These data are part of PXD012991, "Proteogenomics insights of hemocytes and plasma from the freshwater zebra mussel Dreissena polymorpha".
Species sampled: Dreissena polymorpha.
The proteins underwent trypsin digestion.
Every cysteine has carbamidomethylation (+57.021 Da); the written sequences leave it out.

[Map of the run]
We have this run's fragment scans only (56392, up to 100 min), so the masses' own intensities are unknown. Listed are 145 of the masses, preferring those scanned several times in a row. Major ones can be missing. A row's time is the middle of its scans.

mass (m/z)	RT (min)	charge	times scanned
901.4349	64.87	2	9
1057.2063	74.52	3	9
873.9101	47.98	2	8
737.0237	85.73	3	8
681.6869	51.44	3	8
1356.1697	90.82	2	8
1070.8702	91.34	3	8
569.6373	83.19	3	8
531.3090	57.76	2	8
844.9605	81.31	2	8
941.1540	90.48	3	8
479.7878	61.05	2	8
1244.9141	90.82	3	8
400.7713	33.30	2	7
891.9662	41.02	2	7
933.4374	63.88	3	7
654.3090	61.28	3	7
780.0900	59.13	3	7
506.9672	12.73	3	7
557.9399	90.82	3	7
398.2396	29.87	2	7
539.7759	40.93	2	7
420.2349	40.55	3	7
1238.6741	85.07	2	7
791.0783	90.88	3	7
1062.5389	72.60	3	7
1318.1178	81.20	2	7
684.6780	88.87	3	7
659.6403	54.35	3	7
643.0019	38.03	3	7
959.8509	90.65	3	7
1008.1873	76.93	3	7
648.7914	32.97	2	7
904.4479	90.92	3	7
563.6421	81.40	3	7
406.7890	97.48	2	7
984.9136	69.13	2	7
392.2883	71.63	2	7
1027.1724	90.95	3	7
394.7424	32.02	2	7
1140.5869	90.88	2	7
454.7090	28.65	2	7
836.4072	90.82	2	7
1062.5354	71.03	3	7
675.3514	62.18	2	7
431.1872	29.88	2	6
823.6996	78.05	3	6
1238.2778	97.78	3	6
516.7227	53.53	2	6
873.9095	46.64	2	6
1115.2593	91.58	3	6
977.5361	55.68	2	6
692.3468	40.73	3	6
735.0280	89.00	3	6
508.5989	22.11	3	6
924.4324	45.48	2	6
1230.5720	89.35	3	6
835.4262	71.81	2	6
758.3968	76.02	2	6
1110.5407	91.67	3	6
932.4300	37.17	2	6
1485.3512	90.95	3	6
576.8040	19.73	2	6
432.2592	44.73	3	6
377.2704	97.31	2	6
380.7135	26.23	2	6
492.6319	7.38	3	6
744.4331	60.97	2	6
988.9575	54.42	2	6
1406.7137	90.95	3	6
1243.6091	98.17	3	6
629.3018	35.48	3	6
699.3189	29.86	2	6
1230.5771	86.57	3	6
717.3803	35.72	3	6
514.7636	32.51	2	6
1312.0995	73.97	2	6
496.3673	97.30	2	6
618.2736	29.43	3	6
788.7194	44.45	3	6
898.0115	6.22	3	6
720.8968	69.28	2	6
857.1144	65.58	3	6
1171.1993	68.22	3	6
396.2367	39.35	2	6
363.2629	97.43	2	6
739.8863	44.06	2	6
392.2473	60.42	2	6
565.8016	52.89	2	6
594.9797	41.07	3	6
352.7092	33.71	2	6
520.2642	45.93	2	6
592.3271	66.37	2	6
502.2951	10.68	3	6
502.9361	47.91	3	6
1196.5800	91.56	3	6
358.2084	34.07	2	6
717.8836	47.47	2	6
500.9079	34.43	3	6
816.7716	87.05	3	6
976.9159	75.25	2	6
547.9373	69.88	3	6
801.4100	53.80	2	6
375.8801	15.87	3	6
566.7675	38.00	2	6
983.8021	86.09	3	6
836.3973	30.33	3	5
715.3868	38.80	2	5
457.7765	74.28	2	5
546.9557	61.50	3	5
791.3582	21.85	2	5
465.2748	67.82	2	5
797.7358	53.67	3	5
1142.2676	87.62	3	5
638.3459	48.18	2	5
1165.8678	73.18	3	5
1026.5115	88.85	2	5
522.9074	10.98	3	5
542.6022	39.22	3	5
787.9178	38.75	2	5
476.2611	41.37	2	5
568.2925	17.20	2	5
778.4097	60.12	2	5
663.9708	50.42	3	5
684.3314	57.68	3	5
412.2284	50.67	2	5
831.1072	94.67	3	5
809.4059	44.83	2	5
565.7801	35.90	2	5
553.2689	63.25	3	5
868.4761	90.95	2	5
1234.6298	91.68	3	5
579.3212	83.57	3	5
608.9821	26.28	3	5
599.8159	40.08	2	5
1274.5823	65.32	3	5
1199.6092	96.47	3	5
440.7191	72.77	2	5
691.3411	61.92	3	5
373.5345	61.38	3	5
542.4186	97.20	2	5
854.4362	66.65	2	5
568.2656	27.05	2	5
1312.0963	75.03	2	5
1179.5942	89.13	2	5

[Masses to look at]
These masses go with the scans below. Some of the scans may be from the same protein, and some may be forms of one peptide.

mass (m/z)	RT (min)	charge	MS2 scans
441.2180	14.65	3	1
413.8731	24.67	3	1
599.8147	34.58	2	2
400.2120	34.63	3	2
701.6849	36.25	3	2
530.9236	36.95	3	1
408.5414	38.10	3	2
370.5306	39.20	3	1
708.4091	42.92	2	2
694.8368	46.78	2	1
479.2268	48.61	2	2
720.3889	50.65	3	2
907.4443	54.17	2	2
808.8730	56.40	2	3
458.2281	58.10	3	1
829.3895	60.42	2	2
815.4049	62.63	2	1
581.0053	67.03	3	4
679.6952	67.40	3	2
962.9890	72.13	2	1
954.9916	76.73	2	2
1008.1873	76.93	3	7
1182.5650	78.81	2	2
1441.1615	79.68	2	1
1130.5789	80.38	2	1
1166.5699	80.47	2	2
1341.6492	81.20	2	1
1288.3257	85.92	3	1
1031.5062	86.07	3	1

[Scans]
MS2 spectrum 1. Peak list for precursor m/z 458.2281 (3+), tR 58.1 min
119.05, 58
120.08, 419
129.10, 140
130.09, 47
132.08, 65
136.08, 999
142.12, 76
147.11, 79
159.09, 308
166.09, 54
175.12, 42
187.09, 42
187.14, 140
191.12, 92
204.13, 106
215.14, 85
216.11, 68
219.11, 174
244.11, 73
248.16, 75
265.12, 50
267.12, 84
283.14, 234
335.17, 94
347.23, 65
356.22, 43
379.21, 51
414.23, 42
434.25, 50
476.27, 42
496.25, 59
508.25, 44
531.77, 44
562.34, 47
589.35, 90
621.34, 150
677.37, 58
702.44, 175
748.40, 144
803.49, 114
Matched peaks:
ion	m/z
y_1 +K	147.11
y_2 +G	204.13
y_3 +M	335.17
y_4 +V	434.25
y_5 +K	562.34
y_6 +D	677.37
y_7 +A	748.40
y_9^2 +GW	496.25
y_10^2 +A	531.77
y_1-18	129.10
y_1-17	130.09
a_2	283.14
int FA-28	191.12
int GW-28	216.11
int FA	219.11
int GW	244.11
int ADKV	414.23
immonium F	120.08
immonium Y	136.08
immonium W	159.09
Putative peptide: YFAGWADKVMGK
Posterior probability: 99%
Protein: Omega-crystallin (DPMN_143512, A0A9D4GGH5)

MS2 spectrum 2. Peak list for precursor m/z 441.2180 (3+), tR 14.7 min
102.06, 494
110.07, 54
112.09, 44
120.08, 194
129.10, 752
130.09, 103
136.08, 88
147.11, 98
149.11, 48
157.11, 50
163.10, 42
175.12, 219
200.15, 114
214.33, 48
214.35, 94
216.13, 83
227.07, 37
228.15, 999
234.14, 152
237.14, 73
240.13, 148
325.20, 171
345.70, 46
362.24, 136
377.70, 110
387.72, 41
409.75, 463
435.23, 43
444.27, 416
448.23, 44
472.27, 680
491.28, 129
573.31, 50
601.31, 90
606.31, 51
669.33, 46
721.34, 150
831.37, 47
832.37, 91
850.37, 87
Matched peaks:
ion	m/z
y_1 +K	147.11
y_2 +S	234.14
y_3 +K	362.24
y_4 +E	491.28
y_5 +D	606.31
y_6 +D	721.34
y_7 +E	850.37
b_2 +RA	228.15
b_3 +P	325.20
b_3^2	163.10
b_4 +F	472.27
b_5 +E	601.31
b_7 +DD	831.37
y_1-18	129.10
y_1-17	130.09
y_2-18	216.13
y_4-18^2	237.14
y_7-18	832.37
a_2	200.15
a_4	444.27
a_5	573.31
immonium E	102.06
immonium R-17	112.09
immonium F	120.08
Putative peptide: RAPFEDDEKSK
Posterior probability: 99%
Protein: ADP-ribosylation factor-binding protein GGA1 (DPMN_181574, A0A9D4DDT2)

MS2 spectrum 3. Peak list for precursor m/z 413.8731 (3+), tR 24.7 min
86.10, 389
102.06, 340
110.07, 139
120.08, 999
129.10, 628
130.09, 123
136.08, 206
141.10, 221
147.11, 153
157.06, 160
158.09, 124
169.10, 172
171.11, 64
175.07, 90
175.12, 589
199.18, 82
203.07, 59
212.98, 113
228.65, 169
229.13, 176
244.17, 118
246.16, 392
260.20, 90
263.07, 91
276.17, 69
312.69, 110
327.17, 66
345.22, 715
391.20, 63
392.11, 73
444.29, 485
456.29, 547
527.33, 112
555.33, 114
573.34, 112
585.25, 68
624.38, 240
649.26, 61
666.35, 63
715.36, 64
Matched peaks:
ion	m/z
y_1 +R	175.12
y_2 +A	246.16
y_3 +V	345.22
y_4 +V	444.29
y_5 +E	573.34
b_2 +FK	276.17
b_3 +D	391.20
y_1-17	158.09
y_2-17	229.13
y_5-18	555.33
int VA	171.11
int DM(+15.99)	263.07
int DM(+15.99)E	392.11
immonium E	102.06
immonium F	120.08
Putative peptide: FKDM(+15.99)EEVVAR
Posterior probability: 98%
Protein: Omega-crystallin (DPMN_143512, A0A9D4GGH5)

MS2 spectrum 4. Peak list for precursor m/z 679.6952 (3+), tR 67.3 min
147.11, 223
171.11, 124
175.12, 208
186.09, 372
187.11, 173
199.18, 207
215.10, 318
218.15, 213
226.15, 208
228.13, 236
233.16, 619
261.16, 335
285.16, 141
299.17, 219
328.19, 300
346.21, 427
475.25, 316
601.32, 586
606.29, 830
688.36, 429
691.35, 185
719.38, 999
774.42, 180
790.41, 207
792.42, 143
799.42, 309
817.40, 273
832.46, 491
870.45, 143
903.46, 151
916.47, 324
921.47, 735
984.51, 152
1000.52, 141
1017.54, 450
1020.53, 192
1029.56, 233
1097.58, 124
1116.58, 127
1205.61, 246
Matched peaks:
ion	m/z
y_1 +K	147.11
y_2 +A	218.15
y_4 +GA	346.21
y_5 +E	475.25
y_6 +M	606.29
y_7 +I	719.38
y_8 +L	832.46
y_10 +GQ	1017.54
b_8	792.42
b_9 +E	921.47
b_10 +V	1020.53
b_12 +GQ	1205.61
y_10-17	1000.52
b_8-18	774.42
b_9-18	903.46
int VA	171.11
int GQ	186.09
int VGQ	285.16
int GQL	299.17
Putative peptide: KVAFTGSTEVGQLIMEGAAK
Posterior probability: 99%
Protein: Omega-crystallin (DPMN_143512, A0A9D4GGH5)
Probable second peptide in the scan: FILNAPTPKDEL (2+), giving b_2 261.16, y_5 601.32, y_7 799.42, y_8 870.45, y_10 1097.58

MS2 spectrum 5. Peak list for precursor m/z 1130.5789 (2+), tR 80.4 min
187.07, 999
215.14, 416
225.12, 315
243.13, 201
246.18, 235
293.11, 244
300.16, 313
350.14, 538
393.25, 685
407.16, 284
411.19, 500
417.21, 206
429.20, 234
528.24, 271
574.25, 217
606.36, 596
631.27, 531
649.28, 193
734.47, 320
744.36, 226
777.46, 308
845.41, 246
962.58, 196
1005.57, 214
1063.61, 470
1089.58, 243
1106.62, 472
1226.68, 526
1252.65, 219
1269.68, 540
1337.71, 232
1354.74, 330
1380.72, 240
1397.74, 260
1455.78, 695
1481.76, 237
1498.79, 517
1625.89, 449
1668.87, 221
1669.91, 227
Matched peaks:
ion	m/z
y_2 +VK	246.18
y_3 +F	393.25
y_5 +NV	606.36
y_6 +K(+43.01)	777.46
y_8 +EV	1005.57
y_9 +T	1106.62
y_10 +Y	1269.68
y_11 +Q	1397.74
y_12 +T	1498.79
b_2 +EL	243.13
b_3 +G	300.16
b_4 +E	429.20
b_6 +YG	649.28
y_10-17	1252.65
y_11-17	1380.72
y_12-17	1481.76
b_2-18	225.12
b_4-18	411.19
b_5-18	574.25
b_6-18	631.27
b_7-18	744.36
b_8-18	845.41
a_2	215.14
int GE	187.07
int EY	293.11
int GEY	350.14
int GEYG	407.16
Putative peptide: ELGEYGLTQYTEVK(+43.01)NVFVK
Posterior probability: 90%
Protein: Omega-crystallin (DPMN_143512, A0A9D4GGH5)

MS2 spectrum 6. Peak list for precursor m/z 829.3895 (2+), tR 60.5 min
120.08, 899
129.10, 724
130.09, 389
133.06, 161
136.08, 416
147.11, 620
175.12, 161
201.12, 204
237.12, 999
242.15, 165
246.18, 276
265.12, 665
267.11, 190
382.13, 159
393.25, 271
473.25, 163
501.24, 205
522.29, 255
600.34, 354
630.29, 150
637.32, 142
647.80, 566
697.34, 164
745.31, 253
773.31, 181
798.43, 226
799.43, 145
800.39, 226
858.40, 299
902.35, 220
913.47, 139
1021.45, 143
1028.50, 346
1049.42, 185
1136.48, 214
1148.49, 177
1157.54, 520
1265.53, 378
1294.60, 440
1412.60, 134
Matched peaks:
ion	m/z
y_1 +K	147.11
y_2 +V	246.18
y_3 +F	393.25
y_4 +E	522.29
y_5 +D	637.32
y_6 +Y	800.39
y_7 +I	913.47
y_8 +D	1028.50
y_9 +E	1157.54
y_10 +H	1294.60
y_10^2	647.80
y_11^2 +V	697.34
b_2 +TY	265.12
b_4 +VH	501.24
b_5 +E	630.29
b_6 +D	745.31
b_7 +I	858.40
b_8 +Y	1021.45
b_9 +D	1136.48
b_10 +E	1265.53
b_11 +F	1412.60
y_1-18	129.10
y_1-17	130.09
a_2	237.12
a_4	473.25
int HE	267.11
int HED	382.13
immonium F	120.08
immonium Y	136.08
Putative peptide: TYVHEDIYDEFVK
Posterior probability: 99%
Protein: Omega-crystallin (DPMN_143512, A0A9D4GGH5)

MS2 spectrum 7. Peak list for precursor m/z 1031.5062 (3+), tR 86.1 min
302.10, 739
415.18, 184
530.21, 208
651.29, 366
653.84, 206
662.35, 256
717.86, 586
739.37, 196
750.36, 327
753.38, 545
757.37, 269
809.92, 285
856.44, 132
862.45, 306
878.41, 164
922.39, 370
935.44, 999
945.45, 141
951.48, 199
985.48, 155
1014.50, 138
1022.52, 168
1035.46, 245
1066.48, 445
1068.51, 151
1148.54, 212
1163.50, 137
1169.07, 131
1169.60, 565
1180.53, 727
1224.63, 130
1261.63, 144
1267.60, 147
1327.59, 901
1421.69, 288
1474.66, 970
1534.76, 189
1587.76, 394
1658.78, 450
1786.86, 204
Matched peaks:
ion	m/z
y_6	651.29
y_7 +V	750.36
y_8 +Q	878.41
y_9 +G	935.44
y_10 +M	1066.48
y_11 +N	1180.53
y_12 +F	1327.59
y_13 +F	1474.66
y_15 +AL	1658.78
b_3 +DAD	302.10
b_4 +L	415.18
b_5 +D	530.21
b_7 +KV	757.37
b_8 +V	856.44
b_9 +E	985.48
b_11 +LA	1169.60
b_12^2 +H	653.84
b_13^2 +Q	717.86
b_14^2 +A	753.38
b_15^2 +L	809.92
y_11-17	1163.50
b_7-18	739.37
Putative peptide: DADLDKVVELAHQALFFNMGQVCTAGSR
Posterior probability: 99%
Protein: Omega-crystallin (DPMN_143512, A0A9D4GGH5)

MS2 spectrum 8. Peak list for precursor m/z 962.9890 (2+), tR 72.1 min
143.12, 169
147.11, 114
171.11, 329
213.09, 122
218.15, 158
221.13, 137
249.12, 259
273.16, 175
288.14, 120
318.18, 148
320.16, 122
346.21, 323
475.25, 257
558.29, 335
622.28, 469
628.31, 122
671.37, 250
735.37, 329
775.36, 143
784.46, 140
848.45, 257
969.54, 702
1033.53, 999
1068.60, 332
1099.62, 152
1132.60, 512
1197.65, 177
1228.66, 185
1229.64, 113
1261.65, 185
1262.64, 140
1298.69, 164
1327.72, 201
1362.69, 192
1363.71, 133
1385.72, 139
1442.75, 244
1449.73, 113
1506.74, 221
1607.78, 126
Against scan 4, the neutral mass is about 112.10 Da lighter. The peaks in common include that scan's y_1, y_2, y_4 and y_5.
Matched peaks:
ion	m/z
y_1 +K	147.11
y_2 +A	218.15
y_4 +GA	346.21
y_5 +E	475.25
y_6 +M(+15.99)	622.28
y_7 +I	735.37
y_8 +L	848.45
y_10 +GQ	1033.53
y_11 +V	1132.60
y_12 +E	1261.65
y_13 +T	1362.69
y_14 +S	1449.73
y_15 +G	1506.74
y_16 +T	1607.78
b_2 +VA	171.11
b_3 +F	318.18
y_7-64	671.37
y_8-64	784.46
y_10-64	969.54
y_11-64	1068.60
y_11-17^2	558.29
y_13-64	1298.69
y_14-64	1385.72
y_15-64	1442.75
b_8-18	775.36
a_2	143.12
int FT-28	221.13
int FT	249.12
int AFT	320.16
Putative peptide: VAFTGSTEVGQLIM(+15.99)EGAAK
Posterior probability: 99%
Protein: Omega-crystallin (DPMN_143512, A0A9D4GGH5)

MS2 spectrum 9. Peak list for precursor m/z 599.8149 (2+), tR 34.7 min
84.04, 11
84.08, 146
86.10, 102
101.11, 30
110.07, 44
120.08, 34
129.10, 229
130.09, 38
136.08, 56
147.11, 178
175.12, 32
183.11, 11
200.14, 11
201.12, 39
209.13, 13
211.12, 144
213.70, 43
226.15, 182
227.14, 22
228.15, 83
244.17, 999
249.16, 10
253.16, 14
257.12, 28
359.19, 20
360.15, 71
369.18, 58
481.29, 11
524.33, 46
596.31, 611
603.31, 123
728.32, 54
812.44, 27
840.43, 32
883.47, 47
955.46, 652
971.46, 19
Matched peaks:
ion	m/z
y_1 +K	147.11
y_2 +P	244.17
y_3 +D	359.19
y_5 +PF	603.31
b_2 +AR	228.15
b_5 +PVG	481.29
b_6 +D	596.31
b_9 +PFD	955.46
y_1-18	129.10
y_1-17	130.09
y_2-18	226.15
y_2-17	227.14
b_2-17	211.12
int DPF	360.15
int PVGD	369.18
immonium K-17	84.08
immonium K	101.11
immonium F	120.08
Putative peptide: ARPVGDPFDPK
Posterior probability: 99%
Protein: Omega-crystallin (DPMN_143512, A0A9D4GGH5)

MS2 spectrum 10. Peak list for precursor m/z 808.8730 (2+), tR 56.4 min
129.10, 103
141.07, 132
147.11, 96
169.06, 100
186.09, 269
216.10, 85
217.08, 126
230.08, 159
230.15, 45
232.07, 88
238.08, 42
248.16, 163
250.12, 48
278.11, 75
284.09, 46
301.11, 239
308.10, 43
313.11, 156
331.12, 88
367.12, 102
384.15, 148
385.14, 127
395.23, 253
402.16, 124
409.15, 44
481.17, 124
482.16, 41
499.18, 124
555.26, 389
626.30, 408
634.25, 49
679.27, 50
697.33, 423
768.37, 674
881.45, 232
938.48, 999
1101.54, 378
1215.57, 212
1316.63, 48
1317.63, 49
Matched peaks:
ion	m/z
y_1 +K	147.11
y_2 +T	248.16
y_3 +F	395.23
y_4 +C	555.26
y_5 +A	626.30
y_6 +A	697.33
y_7 +A	768.37
y_8 +L	881.45
y_9 +G	938.48
y_10 +Y	1101.54
y_11 +N	1215.57
y_12 +T	1316.63
b_2 +AN	186.09
b_3 +D	301.11
b_4 +T	402.16
b_6 +NY	679.27
y_1-18	129.10
y_2-18	230.15
b_2-17	169.06
b_3-17	284.09
b_4-18	384.15
b_4-17	385.14
b_5-17	499.18
int TN	216.10
int DT	217.08
int ND	230.08
int AC	232.07
int NY-28	250.12
int NY	278.11
int CF	308.10
int NDT-18	313.11
int NDT	331.12
int CFT	409.15
y_12 M+1	1317.63
Putative peptide: ANDTNYGLAAACFTK
Posterior probability: 99%
Protein: Omega-crystallin (DPMN_143512, A0A9D4GGH5)

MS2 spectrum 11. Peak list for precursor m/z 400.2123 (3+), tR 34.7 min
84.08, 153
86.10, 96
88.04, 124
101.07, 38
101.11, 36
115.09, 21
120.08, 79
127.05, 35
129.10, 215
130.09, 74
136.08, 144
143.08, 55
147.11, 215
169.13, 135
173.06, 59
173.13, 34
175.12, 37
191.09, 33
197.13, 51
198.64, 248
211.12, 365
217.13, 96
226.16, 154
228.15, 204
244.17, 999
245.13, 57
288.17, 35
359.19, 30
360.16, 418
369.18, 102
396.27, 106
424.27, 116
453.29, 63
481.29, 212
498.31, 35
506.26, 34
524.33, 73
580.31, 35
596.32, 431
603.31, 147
The same neutral mass as scan 9, in a different charge state and at about the same time. Recurring here: scan 9's b_2, b_5, b_6, y_1, y_2, y_3 and y_5.
Matched peaks:
ion	m/z
y_1 +K	147.11
y_2 +P	244.17
y_3 +D	359.19
y_4 +F	506.26
y_5 +P	603.31
b_2 +AR	228.15
b_4 +PV	424.27
b_5 +G	481.29
b_6 +D	596.32
y_1-18	129.10
y_1-17	130.09
y_2-18	226.16
b_2-17	211.12
a_4	396.27
a_5	453.29
int PV-28	169.13
int GD	173.06
int PV	197.13
int PF-28	217.13
int PF	245.13
int DPF	360.16
int PVGD	369.18
immonium K-17	84.08
immonium D	88.04
immonium K	101.11
immonium F	120.08
Putative peptide: ARPVGDPFDPK
Posterior probability: 99%
Protein: Omega-crystallin (DPMN_143512, A0A9D4GGH5)

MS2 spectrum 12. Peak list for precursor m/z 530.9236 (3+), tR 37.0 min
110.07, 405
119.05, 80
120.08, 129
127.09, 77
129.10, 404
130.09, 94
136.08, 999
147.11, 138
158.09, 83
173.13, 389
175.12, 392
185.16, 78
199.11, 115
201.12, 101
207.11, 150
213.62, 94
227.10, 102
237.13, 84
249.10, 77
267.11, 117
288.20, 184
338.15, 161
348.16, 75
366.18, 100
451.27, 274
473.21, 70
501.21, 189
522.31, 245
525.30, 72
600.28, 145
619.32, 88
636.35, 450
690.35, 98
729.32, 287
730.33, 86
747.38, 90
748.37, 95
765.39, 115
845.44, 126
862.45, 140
Matched peaks:
ion	m/z
y_1 +R	175.12
y_2 +I	288.20
y_3 +Y	451.27
y_4 +A	522.31
y_5 +N	636.35
y_6 +E	765.39
y_7 +P	862.45
b_4	501.21
b_5 +V	600.28
b_6 +E	729.32
y_1-17	158.09
y_5-17	619.32
y_6-18	747.38
y_6-17	748.37
a_2	207.11
a_4	473.21
int EP-28	199.11
int EP	227.10
int HV	237.13
int EH-18	249.10
int EH	267.11
int AEH	338.15
int EHV-18	348.16
int EHV	366.18
immonium H	110.07
immonium Y	136.08
Putative peptide: YAEHVEPENAYIR
Posterior probability: 99%
Protein: hydroxyacylglutathione hydrolase (DPMN_062959, A0A9D4HKM3)

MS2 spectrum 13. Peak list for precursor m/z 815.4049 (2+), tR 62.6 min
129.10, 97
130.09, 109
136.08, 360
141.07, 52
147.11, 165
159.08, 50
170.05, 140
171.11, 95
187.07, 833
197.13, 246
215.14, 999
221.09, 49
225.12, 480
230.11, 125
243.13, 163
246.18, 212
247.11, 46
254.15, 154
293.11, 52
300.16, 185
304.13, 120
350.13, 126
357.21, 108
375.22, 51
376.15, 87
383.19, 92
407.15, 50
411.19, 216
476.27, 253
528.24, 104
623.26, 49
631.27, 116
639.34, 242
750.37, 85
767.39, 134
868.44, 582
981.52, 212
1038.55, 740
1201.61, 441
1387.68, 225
Compared with scan 5, this peptide measures about 630.35 Da lighter. Recurring here: scan 5's b_2, b_3 and y_2. Shifted by that mass: that scan's y_6 to 147.11 (y_1 here), y_8 to 375.22 (y_3 here), y_9 to 476.27 (y_4 here), y_10 to 639.34 (y_5 here), y_11 to 767.39 (y_6 here).
Matched peaks:
ion	m/z
y_1 +K	147.11
y_2 +V	246.18
y_3 +E	375.22
y_4 +T	476.27
y_5 +Y	639.34
y_6 +Q	767.39
y_7 +T	868.44
y_8 +L	981.52
y_9 +G	1038.55
y_10 +Y	1201.61
y_12 +GE	1387.68
b_2 +EL	243.13
b_3 +G	300.16
y_1-18	129.10
y_1-17	130.09
y_3-18	357.21
y_6-17	750.37
b_2-18	225.12
b_4-18	411.19
b_6-18	631.27
a_2	215.14
int GE-28	159.08
int LG	171.11
int GE	187.07
int YG	221.09
int TQ	230.11
int EY	293.11
int GEY	350.13
immonium Y	136.08
Putative peptide: ELGEYGLTQYTEVK
Posterior probability: 99%
Protein: Omega-crystallin (DPMN_143512, A0A9D4GGH5)

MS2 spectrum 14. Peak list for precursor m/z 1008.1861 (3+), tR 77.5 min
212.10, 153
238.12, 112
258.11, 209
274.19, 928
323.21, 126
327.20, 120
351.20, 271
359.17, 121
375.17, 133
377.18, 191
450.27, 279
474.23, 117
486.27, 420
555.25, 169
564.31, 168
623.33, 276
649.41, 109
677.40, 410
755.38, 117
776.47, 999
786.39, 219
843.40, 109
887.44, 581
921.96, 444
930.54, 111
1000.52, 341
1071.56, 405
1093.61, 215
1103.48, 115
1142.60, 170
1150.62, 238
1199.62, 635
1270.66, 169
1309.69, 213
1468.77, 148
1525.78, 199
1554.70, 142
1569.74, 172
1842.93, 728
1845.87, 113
Matched peaks:
ion	m/z
y_2 +VR	274.19
y_4 +PD	486.27
y_5 +H	623.33
y_6 +Y	786.39
y_7 +T	887.44
y_8 +I	1000.52
y_9 +A	1071.56
y_10 +A	1142.60
y_11 +G	1199.62
y_12 +A	1270.66
y_14 +PT	1468.77
y_15 +G	1525.78
y_18 +PGY	1842.93
y_18^2	921.96
y_26^2	1309.69
b_3 +EAG	258.11
b_8	755.38
int VNI	327.20
int PPGV	351.20
int PGYG	375.17
int PPGVV	450.27
int PPGVVN	564.31
Putative peptide: EAGFPPGVVNIVPGYGPTAGAAITYHPDVR
Posterior probability: 99%
Protein: Omega-crystallin (DPMN_143512, A0A9D4GGH5)

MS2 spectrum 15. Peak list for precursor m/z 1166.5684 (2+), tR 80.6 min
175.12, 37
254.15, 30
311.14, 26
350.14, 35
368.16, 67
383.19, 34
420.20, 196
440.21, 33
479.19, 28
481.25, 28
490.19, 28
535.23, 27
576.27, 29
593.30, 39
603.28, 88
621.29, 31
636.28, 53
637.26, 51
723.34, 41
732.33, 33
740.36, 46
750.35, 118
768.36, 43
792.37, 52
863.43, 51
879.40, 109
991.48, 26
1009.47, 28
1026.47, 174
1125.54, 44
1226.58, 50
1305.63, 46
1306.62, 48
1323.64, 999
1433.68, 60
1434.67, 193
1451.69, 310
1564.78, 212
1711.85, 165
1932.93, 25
Matched peaks:
ion	m/z
y_1 +R	175.12
y_3 +NM	420.20
y_4 +D	535.23
y_5 +T	636.28
y_7 +GV	792.37
y_8 +S	879.40
y_9 +F	1026.47
y_10 +V	1125.54
y_11 +T	1226.58
y_12 +P	1323.64
y_13 +Q	1451.69
y_14 +I	1564.78
y_15 +F	1711.85
b_6	621.29
b_7 +F	768.36
y_12-18	1305.63
y_13-18	1433.68
y_13-17	1434.67
b_3-18	254.15
b_4-18	383.19
b_5-18	440.21
b_6-18	603.28
b_7-18	750.35
b_8-18	863.43
b_9-18	991.48
a_6	593.30
a_7	740.36
int YF	311.14
int EGY	350.14
int GYF	368.16
int GYFI	481.25
Putative peptide: LGTEGYFIQPTVFSGVTDNMR
Posterior probability: 99%
Protein: Omega-crystallin (DPMN_143512, A0A9D4GGH5)

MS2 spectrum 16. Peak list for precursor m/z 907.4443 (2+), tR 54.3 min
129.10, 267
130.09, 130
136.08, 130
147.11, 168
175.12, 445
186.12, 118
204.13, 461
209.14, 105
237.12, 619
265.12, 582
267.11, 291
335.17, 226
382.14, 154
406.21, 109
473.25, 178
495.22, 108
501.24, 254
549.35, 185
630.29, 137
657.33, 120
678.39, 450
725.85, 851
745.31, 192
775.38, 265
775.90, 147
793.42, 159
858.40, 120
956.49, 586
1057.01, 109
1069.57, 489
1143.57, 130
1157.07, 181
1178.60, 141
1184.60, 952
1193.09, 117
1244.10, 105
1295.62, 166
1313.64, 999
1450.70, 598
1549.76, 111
Compared with scan 6, the neutral mass is about 156.11 Da heavier. Recurring here: scan 6's b_2, b_4, b_5, b_6 and b_7. Moved by the same mass: that scan's y_3 to 549.35 (y_4 here), y_4 to 678.39 (y_5 here), y_5 to 793.42 (y_6 here), y_6 to 956.49 (y_7 here), y_7 to 1069.57 (y_8 here).
Matched peaks:
ion	m/z
y_1 +R	175.12
y_4 +FVK	549.35
y_5 +E	678.39
y_6 +D	793.42
y_7 +Y	956.49
y_8 +I	1069.57
y_9 +D	1184.60
y_10 +E	1313.64
y_11 +H	1450.70
y_11^2	725.85
y_12 +V	1549.76
y_12^2	775.38
b_2 +TY	265.12
b_4 +VH	501.24
b_5 +E	630.29
b_6 +D	745.31
b_7 +I	858.40
y_10-18	1295.62
a_2	237.12
a_4	473.25
int HE	267.11
int HED	382.14
int HEDI	495.22
immonium Y	136.08
Putative peptide: TYVHEDIYDEFVKR
Posterior probability: 99%
Protein: Omega-crystallin (DPMN_143512, A0A9D4GGH5)

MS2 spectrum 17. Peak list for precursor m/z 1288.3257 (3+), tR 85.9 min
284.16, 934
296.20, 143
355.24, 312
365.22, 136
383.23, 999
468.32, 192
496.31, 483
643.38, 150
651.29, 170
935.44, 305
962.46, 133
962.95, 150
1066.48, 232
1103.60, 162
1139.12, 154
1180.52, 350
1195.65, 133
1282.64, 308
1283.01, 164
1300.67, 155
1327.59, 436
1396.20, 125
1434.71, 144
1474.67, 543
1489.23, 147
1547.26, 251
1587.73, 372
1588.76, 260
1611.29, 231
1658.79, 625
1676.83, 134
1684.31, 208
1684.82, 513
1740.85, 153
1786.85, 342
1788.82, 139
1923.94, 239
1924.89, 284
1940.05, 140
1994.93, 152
Relative to scan 7, this peptide measures about 770.46 Da heavier. Recurring here: scan 7's y_6, y_9, y_10, y_11, y_12, y_13 and y_15. Moved by the same mass: that scan's b_5 to 1300.67 (b_12 here), b_11 to 1940.05 (b_18 here).
Matched peaks:
ion	m/z
y_6	651.29
y_9 +GQV	935.44
y_10 +M	1066.48
y_11 +N	1180.52
y_12 +F	1327.59
y_13 +F	1474.67
y_14 +L	1587.73
y_15 +A	1658.79
y_16 +Q	1786.85
y_17^2 +H	962.46
y_18 +A	1994.93
y_25^2	1396.20
y_27^2 +AD	1489.23
y_30^2 +FKD	1684.31
y_31^2 +I	1740.85
b_3 +SPV	284.16
b_4 +V	383.23
b_5 +I	496.31
b_6 +F	643.38
b_12	1300.67
b_18	1940.05
b_4-18	365.22
a_4	355.24
a_5	468.32
precursor-17^3	1282.64
int PVV	296.20
y_30^2 M+1	1684.82
Putative peptide: SPVVIFKDADLDKVVELAHQALFFNMGQVCTAGSR
Posterior probability: 99%
Protein: Omega-crystallin (DPMN_143512, A0A9D4GGH5)

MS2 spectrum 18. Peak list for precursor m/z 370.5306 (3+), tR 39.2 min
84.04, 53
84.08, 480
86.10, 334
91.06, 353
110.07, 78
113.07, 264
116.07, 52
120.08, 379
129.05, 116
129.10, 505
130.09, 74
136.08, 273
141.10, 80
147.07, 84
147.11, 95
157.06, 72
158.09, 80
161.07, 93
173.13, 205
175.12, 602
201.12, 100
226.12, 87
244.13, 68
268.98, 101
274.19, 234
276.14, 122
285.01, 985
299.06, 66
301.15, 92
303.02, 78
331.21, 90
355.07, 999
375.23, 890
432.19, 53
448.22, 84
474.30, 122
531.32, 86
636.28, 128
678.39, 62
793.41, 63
Matched peaks:
ion	m/z
y_1 +R	175.12
y_2 +V	274.19
y_3 +T	375.23
y_4 +V	474.30
y_5 +G	531.32
y_6 +F	678.39
y_7 +D	793.41
b_4	432.19
b_6 +FG	636.28
y_1-17	158.09
a_2	161.07
int KDFG	448.22
immonium K-17	84.08
immonium F	120.08
Putative peptide: GMKDFGVTVR
Posterior probability: 99%
Protein: Adenosine deaminase (DPMN_046898, A0A9D4HYM2)

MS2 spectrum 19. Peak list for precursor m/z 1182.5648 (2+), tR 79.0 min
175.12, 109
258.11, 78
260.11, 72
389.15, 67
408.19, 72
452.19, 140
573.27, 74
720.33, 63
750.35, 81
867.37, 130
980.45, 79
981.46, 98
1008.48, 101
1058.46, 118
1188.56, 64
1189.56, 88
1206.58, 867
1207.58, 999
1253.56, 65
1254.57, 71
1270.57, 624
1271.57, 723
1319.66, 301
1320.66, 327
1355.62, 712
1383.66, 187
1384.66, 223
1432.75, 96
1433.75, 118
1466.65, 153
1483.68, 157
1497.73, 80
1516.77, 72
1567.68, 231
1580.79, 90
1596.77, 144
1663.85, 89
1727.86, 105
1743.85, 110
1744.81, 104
Matched peaks:
ion	m/z
y_1 +R	175.12
y_3 +NM(+31.99)	452.19
y_9	1058.46
y_12 +PTV	1355.62
y_13 +Q	1483.68
y_14 +I	1596.77
y_15 +F	1743.85
b_11	1207.58
y_13-17	1466.65
b_7-18	750.35
b_15-17	1580.79
Putative peptide: LGTEGYFIQPTVFSGVTDNM(+31.99)R
Posterior probability: 40%
Protein: Omega-crystallin (DPMN_143512, A0A9D4GGH5), if the peptide is right

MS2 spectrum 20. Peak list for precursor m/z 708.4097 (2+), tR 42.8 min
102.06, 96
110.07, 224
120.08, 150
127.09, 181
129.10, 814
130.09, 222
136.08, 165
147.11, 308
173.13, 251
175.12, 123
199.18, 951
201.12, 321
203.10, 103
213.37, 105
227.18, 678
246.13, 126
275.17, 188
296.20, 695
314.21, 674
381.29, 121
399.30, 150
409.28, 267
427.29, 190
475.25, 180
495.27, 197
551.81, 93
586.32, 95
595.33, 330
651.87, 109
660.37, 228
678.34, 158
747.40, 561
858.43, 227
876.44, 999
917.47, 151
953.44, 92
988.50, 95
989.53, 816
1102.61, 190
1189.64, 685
Matched peaks:
ion	m/z
y_1 +K	147.11
y_3 +GA	275.17
y_5 +AE	475.25
y_7 +GK	660.37
y_8 +S	747.40
y_9 +E	876.44
y_10 +I	989.53
y_10^2	495.27
y_11 +L	1102.61
y_11^2	551.81
y_12 +S	1189.64
y_12^2	595.33
y_13^2 +L	651.87
b_2 +IL	227.18
b_3 +S	314.21
b_4 +L	427.29
y_1-18	129.10
y_1-17	130.09
y_2-17	201.12
y_6-17	586.32
y_9-18	858.43
b_3-18	296.20
b_4-18	409.28
a_2	199.18
a_4	399.30
immonium E	102.06
Putative peptide: ILSLIESGKAEGAK
Posterior probability: 99%
Protein: Omega-crystallin (DPMN_143512, A0A9D4GGH5)

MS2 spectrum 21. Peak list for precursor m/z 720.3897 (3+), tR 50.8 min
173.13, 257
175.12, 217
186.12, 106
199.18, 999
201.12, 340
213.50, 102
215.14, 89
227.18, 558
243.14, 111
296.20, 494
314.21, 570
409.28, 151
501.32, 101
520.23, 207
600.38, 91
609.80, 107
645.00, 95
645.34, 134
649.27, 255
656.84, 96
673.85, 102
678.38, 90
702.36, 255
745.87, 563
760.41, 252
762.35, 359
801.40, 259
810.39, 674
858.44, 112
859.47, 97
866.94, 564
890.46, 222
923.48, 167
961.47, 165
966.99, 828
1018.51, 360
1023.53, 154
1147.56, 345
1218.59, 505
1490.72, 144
Against scan 20, this peptide measures about 743.34 Da heavier. Shared peaks include scan 20's b_2 and b_3. Shifted by that mass, divided by the ion's charge: that scan's y_1 to 890.46 (y_8 here), y_3 to 1018.51 (y_10 here), y_5 to 1218.59 (y_12 here), y_10^2 to 866.94 (y_17^2 here), y_11^2 to 923.48 (y_18^2 here).
Matched peaks:
ion	m/z
y_1 +R	175.12
y_5	520.23
y_6 +E	649.27
y_7 +L	762.35
y_8 +K	890.46
y_10 +GA	1018.51
y_11 +E	1147.56
y_12 +A	1218.59
y_12^2	609.80
y_13^2 +K	673.85
y_14^2 +G	702.36
y_15^2 +S	745.87
y_16^2 +E	810.39
y_17^2 +I	866.94
y_18^2 +L	923.48
y_19^2 +S	966.99
y_19^3	645.00
y_20^2 +L	1023.53
b_2 +IL	227.18
b_3 +S	314.21
y_16-18^2	801.40
b_3-18	296.20
b_4-18	409.28
a_2	199.18
int LS-28	173.13
int GK	186.12
int LS	201.12
int IE-28	215.14
int IE	243.14
y_19^3 M+1	645.34
Putative peptide: ILSLIESGKAEGAKLECGGAR
Posterior probability: 99%
Protein: Omega-crystallin (DPMN_143512, A0A9D4GGH5)

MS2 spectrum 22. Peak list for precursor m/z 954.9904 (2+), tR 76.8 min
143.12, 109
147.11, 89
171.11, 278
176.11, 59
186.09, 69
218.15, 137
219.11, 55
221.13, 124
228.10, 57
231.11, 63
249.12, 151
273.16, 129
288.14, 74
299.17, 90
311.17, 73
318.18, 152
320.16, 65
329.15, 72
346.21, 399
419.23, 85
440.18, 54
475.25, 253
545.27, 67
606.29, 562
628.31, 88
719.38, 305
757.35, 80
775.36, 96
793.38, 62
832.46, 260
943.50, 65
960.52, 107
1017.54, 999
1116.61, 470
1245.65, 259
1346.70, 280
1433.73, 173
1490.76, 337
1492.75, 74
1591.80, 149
Relative to scan 8, this peptide measures about 16.00 Da lighter. Shared peaks include that scan's b_2, b_3, y_1, y_2, y_4 and y_5. Moved by the same mass: that scan's y_6 to 606.29, y_7 to 719.38, y_8 to 832.46, y_10 to 1017.54, y_11 to 1116.61.
Matched peaks:
ion	m/z
y_1 +K	147.11
y_2 +A	218.15
y_4 +GA	346.21
y_5 +E	475.25
y_6 +M	606.29
y_7 +I	719.38
y_8 +L	832.46
y_9 +Q	960.52
y_10 +G	1017.54
y_11 +V	1116.61
y_12 +E	1245.65
y_13 +T	1346.70
y_14 +S	1433.73
y_15 +G	1490.76
y_16 +T	1591.80
b_2 +VA	171.11
b_3 +F	318.18
b_4 +T	419.23
y_9-17	943.50
b_6-18	545.27
b_8-18	775.36
a_2	143.12
int GQ	186.09
int AF	219.11
int FT-28	221.13
int FT-18	231.11
int FT	249.12
int GQL	299.17
int AFT	320.16
int EGAA	329.15
Putative peptide: VAFTGSTEVGQLIMEGAAK
Posterior probability: 99%
Protein: Omega-crystallin (DPMN_143512, A0A9D4GGH5)

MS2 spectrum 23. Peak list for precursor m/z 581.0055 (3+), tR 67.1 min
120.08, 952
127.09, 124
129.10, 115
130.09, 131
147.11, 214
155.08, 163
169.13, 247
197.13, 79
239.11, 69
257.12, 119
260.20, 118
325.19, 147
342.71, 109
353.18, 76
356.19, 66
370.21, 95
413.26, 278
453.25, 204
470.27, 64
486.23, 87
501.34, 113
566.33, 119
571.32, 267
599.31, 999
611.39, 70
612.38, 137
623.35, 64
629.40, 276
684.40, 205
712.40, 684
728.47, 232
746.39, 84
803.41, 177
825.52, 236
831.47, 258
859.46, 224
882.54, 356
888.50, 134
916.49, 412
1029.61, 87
Matched peaks:
ion	m/z
y_1 +K	147.11
y_2 +I	260.20
y_4 +QI	501.34
y_5 +Q	629.40
y_6 +V	728.47
y_7 +P	825.52
y_7^2	413.26
y_8 +G	882.54
y_9 +F	1029.61
b_4	470.27
b_5 +E	599.31
b_6 +I	712.40
b_7 +F	859.46
b_8 +G	916.49
y_1-18	129.10
y_1-17	130.09
b_4-17	453.25
a_5	571.32
a_6	684.40
a_7	831.47
a_8	888.50
int GP-28	127.09
int GP	155.08
int PV-28	169.13
int PV	197.13
int QQ	257.12
int PVQ	325.19
int VQQ	356.19
int QQI	370.21
int AREE	486.23
int PVQQI	566.33
immonium F	120.08
Putative peptide: IAREEIFGPVQQIIK
Posterior probability: 99%
Protein: Omega-crystallin (DPMN_143512, A0A9D4GGH5)

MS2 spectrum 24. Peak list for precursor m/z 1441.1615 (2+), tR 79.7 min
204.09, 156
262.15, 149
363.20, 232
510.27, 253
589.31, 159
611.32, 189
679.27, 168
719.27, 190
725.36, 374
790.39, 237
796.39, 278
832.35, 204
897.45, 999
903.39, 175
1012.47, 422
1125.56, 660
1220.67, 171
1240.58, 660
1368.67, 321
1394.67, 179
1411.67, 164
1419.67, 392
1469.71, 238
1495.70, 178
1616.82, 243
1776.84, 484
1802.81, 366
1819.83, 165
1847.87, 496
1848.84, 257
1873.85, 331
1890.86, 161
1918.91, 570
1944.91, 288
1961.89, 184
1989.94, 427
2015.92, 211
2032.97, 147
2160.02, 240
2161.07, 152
Matched peaks: none
Putative peptide: unidentified

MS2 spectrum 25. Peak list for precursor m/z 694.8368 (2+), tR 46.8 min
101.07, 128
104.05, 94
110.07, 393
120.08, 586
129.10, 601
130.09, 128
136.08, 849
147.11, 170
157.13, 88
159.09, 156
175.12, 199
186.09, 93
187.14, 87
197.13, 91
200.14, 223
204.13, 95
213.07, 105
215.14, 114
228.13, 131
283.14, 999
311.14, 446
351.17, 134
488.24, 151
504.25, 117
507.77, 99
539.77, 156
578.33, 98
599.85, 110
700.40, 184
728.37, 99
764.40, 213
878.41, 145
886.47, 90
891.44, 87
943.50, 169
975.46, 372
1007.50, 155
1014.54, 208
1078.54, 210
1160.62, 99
Against scan 1, this peptide measures about 16.00 Da heavier. Recurring here: scan 1's y_1 and y_2. Moved by the same mass, divided by the ion's charge: that scan's y_3 to 351.17, y_5 to 578.33, y_7 to 764.40, y_9^2 to 504.25, y_10^2 to 539.77.
Matched peaks:
ion	m/z
y_1 +K	147.11
y_2 +G	204.13
y_3 +M(+15.99)	351.17
y_5 +KV	578.33
y_7 +AD	764.40
y_9 +GW	1007.50
y_9^2	504.25
y_10 +A	1078.54
y_10^2	539.77
b_2 +YF	311.14
y_1-18	129.10
y_1-17	130.09
y_7-64	700.40
y_9-64	943.50
y_10-64	1014.54
y_10-64^2	507.77
a_2	283.14
immonium M	104.05
immonium F	120.08
immonium Y	136.08
immonium W	159.09
Putative peptide: YFAGWADKVM(+15.99)GK
Posterior probability: 99%
Protein: Omega-crystallin (DPMN_143512, A0A9D4GGH5)

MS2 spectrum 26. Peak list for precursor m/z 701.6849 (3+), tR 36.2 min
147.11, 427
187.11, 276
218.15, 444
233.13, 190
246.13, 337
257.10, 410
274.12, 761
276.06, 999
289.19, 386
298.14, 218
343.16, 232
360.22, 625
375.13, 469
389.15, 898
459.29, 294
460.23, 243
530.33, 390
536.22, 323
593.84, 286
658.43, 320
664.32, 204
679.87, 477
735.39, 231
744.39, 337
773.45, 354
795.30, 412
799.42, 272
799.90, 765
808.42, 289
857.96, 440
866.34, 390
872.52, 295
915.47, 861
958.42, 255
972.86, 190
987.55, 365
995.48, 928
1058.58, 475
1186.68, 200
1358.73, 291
Matched peaks:
ion	m/z
y_1 +K	147.11
y_2 +A	218.15
y_3 +A	289.19
y_4 +A	360.22
y_5 +V	459.29
y_6 +A	530.33
y_7 +K	658.43
y_8 +D	773.45
y_9 +V	872.52
y_10 +D	987.55
y_11 +A	1058.58
y_12 +K	1186.68
y_12^2	593.84
y_14 +GD	1358.73
y_14^2	679.87
y_15^2 +E	744.39
y_16^2 +Q	808.42
y_17^2 +V	857.96
y_18^2 +D	915.47
y_19^2 +C	995.48
b_2 +IC	274.12
b_3 +D	389.15
y_15-18^2	735.39
y_16-18^2	799.42
y_16-17^2	799.90
a_2	246.13
int CD	276.06
int DVQ	343.16
int CDV	375.13
Putative peptide: ICDVQEGDKADVDKAVAAAK
Posterior probability: 99%
Protein: Omega-crystallin (DPMN_143512, A0A9D4GGH5)

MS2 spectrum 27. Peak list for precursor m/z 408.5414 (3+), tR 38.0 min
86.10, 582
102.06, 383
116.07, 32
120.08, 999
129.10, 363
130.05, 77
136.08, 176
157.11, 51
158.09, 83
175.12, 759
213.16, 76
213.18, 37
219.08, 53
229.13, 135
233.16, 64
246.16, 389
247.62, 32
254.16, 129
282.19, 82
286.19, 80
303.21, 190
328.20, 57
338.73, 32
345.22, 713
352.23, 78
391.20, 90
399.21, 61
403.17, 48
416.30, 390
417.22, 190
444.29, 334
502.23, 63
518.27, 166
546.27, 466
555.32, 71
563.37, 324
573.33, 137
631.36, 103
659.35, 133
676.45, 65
Relative to scan 3, the neutral mass is about 16.00 Da lighter. Shared peaks include scan 3's b_3, y_1, y_2, y_3, y_4 and y_5.
Matched peaks:
ion	m/z
y_1 +R	175.12
y_2 +A	246.16
y_3 +V	345.22
y_4 +V	444.29
y_5 +E	573.33
b_3 +FKD	391.20
y_1-18	157.11
y_1-17	158.09
y_2-17	229.13
y_3-17	328.20
y_5-18	555.32
immonium E	102.06
immonium F	120.08
Putative peptide: FKDMEEVVAR
Posterior probability: 98%
Protein: Omega-crystallin (DPMN_143512, A0A9D4GGH5)
Probable second peptide in the scan: RPYELFLKR (3+), giving b_2 254.16, y_2 303.21, y_3 416.30, b_3 417.22, b_4 546.27, y_4 563.37, b_5 659.35, y_5 676.45

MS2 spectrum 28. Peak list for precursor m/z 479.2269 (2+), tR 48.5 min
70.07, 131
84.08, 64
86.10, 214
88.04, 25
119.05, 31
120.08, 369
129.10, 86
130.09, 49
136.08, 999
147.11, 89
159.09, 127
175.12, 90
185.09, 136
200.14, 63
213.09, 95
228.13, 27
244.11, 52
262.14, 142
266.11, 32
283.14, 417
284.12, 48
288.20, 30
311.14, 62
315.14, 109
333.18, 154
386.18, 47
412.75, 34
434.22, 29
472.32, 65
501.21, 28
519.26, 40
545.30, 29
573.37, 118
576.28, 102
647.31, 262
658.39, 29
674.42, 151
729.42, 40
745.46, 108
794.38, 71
Relative to scan 1, this peptide measures about 415.22 Da lighter. Shared peaks include that scan's y_1. Shifted by that mass: that scan's y_6 to 262.14 (y_2 here), y_7 to 333.18 (y_3 here).
Matched peaks:
ion	m/z
y_1 +K	147.11
y_2 +D	262.14
y_3 +A	333.18
y_4 +W	519.26
y_5 +G	576.28
y_6 +A	647.31
y_7 +F	794.38
b_2 +YF	311.14
y_1-18	129.10
y_1-17	130.09
a_2	283.14
int AGW	315.14
int AGWA	386.18
immonium K-17	84.08
immonium D	88.04
immonium F	120.08
immonium Y	136.08
immonium W	159.09
Putative peptide: YFAGWADK
Posterior probability: 99%
Protein: Omega-crystallin (DPMN_143512, A0A9D4GGH5)

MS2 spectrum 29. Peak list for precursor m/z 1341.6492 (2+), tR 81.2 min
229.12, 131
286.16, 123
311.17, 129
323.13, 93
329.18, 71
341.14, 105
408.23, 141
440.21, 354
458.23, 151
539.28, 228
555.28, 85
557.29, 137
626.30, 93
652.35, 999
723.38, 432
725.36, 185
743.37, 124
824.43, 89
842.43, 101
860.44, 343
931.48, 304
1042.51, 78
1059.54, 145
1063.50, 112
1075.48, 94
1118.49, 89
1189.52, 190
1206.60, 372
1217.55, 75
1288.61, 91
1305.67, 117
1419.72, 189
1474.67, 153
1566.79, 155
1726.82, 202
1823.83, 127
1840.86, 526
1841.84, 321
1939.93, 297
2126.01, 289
Matched peaks:
ion	m/z
y_4	408.23
y_6 +PF	652.35
y_7 +A	723.38
y_8 +H	860.44
y_9 +A	931.48
y_10 +Q	1059.54
y_11 +F	1206.60
y_12 +V	1305.67
y_13 +N	1419.72
y_14 +F	1566.79
y_15 +C	1726.82
y_16 +N	1840.86
y_17 +V	1939.93
y_18 +W	2126.01
y_18^2	1063.50
b_2 +VE	229.12
b_5 +AGT	458.23
b_6 +V	557.29
b_7 +W	743.37
b_8 +V	842.43
y_10-17	1042.51
y_16-17	1823.83
b_5-18	440.21
b_6-18	539.28
b_7-18	725.36
b_8-18	824.43
int VW	286.16
int AGTV	329.18
Putative peptide: VEAGTVWVNCFNVFQAHAPFGGFK
Posterior probability: 99%
Protein: Omega-crystallin (DPMN_143512, A0A9D4GGH5)

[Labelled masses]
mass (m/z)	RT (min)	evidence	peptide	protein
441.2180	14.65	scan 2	RAPFEDDEKSK	ADP-ribosylation factor-binding protein GGA1 (A0A9D4DDT2)
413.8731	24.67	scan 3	FKDM(+15.99)EEVVAR	Omega-crystallin (A0A9D4GGH5)
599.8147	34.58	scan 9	ARPVGDPFDPK	Omega-crystallin (A0A9D4GGH5)
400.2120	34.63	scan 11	ARPVGDPFDPK	Omega-crystallin (A0A9D4GGH5)
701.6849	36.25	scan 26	ICDVQEGDKADVDKAVAAAK	Omega-crystallin (A0A9D4GGH5)
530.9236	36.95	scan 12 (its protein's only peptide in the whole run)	YAEHVEPENAYIR	hydroxyacylglutathione hydrolase (A0A9D4HKM3) (rests on one peptide)
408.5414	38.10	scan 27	FKDMEEVVAR	Omega-crystallin (A0A9D4GGH5)
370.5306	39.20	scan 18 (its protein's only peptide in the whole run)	GMKDFGVTVR	Adenosine deaminase (A0A9D4HYM2) (rests on one peptide)
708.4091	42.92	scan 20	ILSLIESGKAEGAK	Omega-crystallin (A0A9D4GGH5)
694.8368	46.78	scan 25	YFAGWADKVM(+15.99)GK	Omega-crystallin (A0A9D4GGH5)
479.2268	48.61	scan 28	YFAGWADK	Omega-crystallin (A0A9D4GGH5)
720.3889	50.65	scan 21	ILSLIESGKAEGAKLECGGAR	Omega-crystallin (A0A9D4GGH5)
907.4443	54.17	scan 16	TYVHEDIYDEFVKR	Omega-crystallin (A0A9D4GGH5)
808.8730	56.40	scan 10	ANDTNYGLAAACFTK	Omega-crystallin (A0A9D4GGH5)
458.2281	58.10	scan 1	YFAGWADKVMGK	Omega-crystallin (A0A9D4GGH5)
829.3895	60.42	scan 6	TYVHEDIYDEFVK	Omega-crystallin (A0A9D4GGH5)
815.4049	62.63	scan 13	ELGEYGLTQYTEVK	Omega-crystallin (A0A9D4GGH5)
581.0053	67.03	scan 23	IAREEIFGPVQQIIK	Omega-crystallin (A0A9D4GGH5)
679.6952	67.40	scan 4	KVAFTGSTEVGQLIMEGAAK	Omega-crystallin (A0A9D4GGH5)
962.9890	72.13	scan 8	VAFTGSTEVGQLIM(+15.99)EGAAK	Omega-crystallin (A0A9D4GGH5)
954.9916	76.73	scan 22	VAFTGSTEVGQLIMEGAAK	Omega-crystallin (A0A9D4GGH5)
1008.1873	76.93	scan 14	EAGFPPGVVNIVPGYGPTAGAAITYHPDVR	Omega-crystallin (A0A9D4GGH5)
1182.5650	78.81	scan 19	LGTEGYFIQPTVFSGVTDNM(+31.99)R (only a guess)	Omega-crystallin (A0A9D4GGH5), if the peptide is right
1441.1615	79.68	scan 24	no label	-
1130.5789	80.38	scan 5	ELGEYGLTQYTEVK(+43.01)NVFVK	Omega-crystallin (A0A9D4GGH5)
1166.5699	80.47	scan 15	LGTEGYFIQPTVFSGVTDNMR	Omega-crystallin (A0A9D4GGH5)
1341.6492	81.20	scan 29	VEAGTVWVNCFNVFQAHAPFGGFK	Omega-crystallin (A0A9D4GGH5)
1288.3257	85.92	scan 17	SPVVIFKDADLDKVVELAHQALFFNMGQVCTAGSR	Omega-crystallin (A0A9D4GGH5)
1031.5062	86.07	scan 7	DADLDKVVELAHQALFFNMGQVCTAGSR	Omega-crystallin (A0A9D4GGH5)

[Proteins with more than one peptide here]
- Scans 1, 3, 4, 5, 6, 7, 8, 9, 10, 11, 13, 14, 15, 16, 17, 20, 21, 22, 23, 25, 26, 27, 28 and 29: 20 peptides of Omega-crystallin (DPMN_143512, A0A9D4GGH5). These scans cover residues 44-63, 127-138, 206-255, 269-317, 324-334, 349-430, 442-465 and 472-490 of its 495 residues. Scan 19 may belong here too.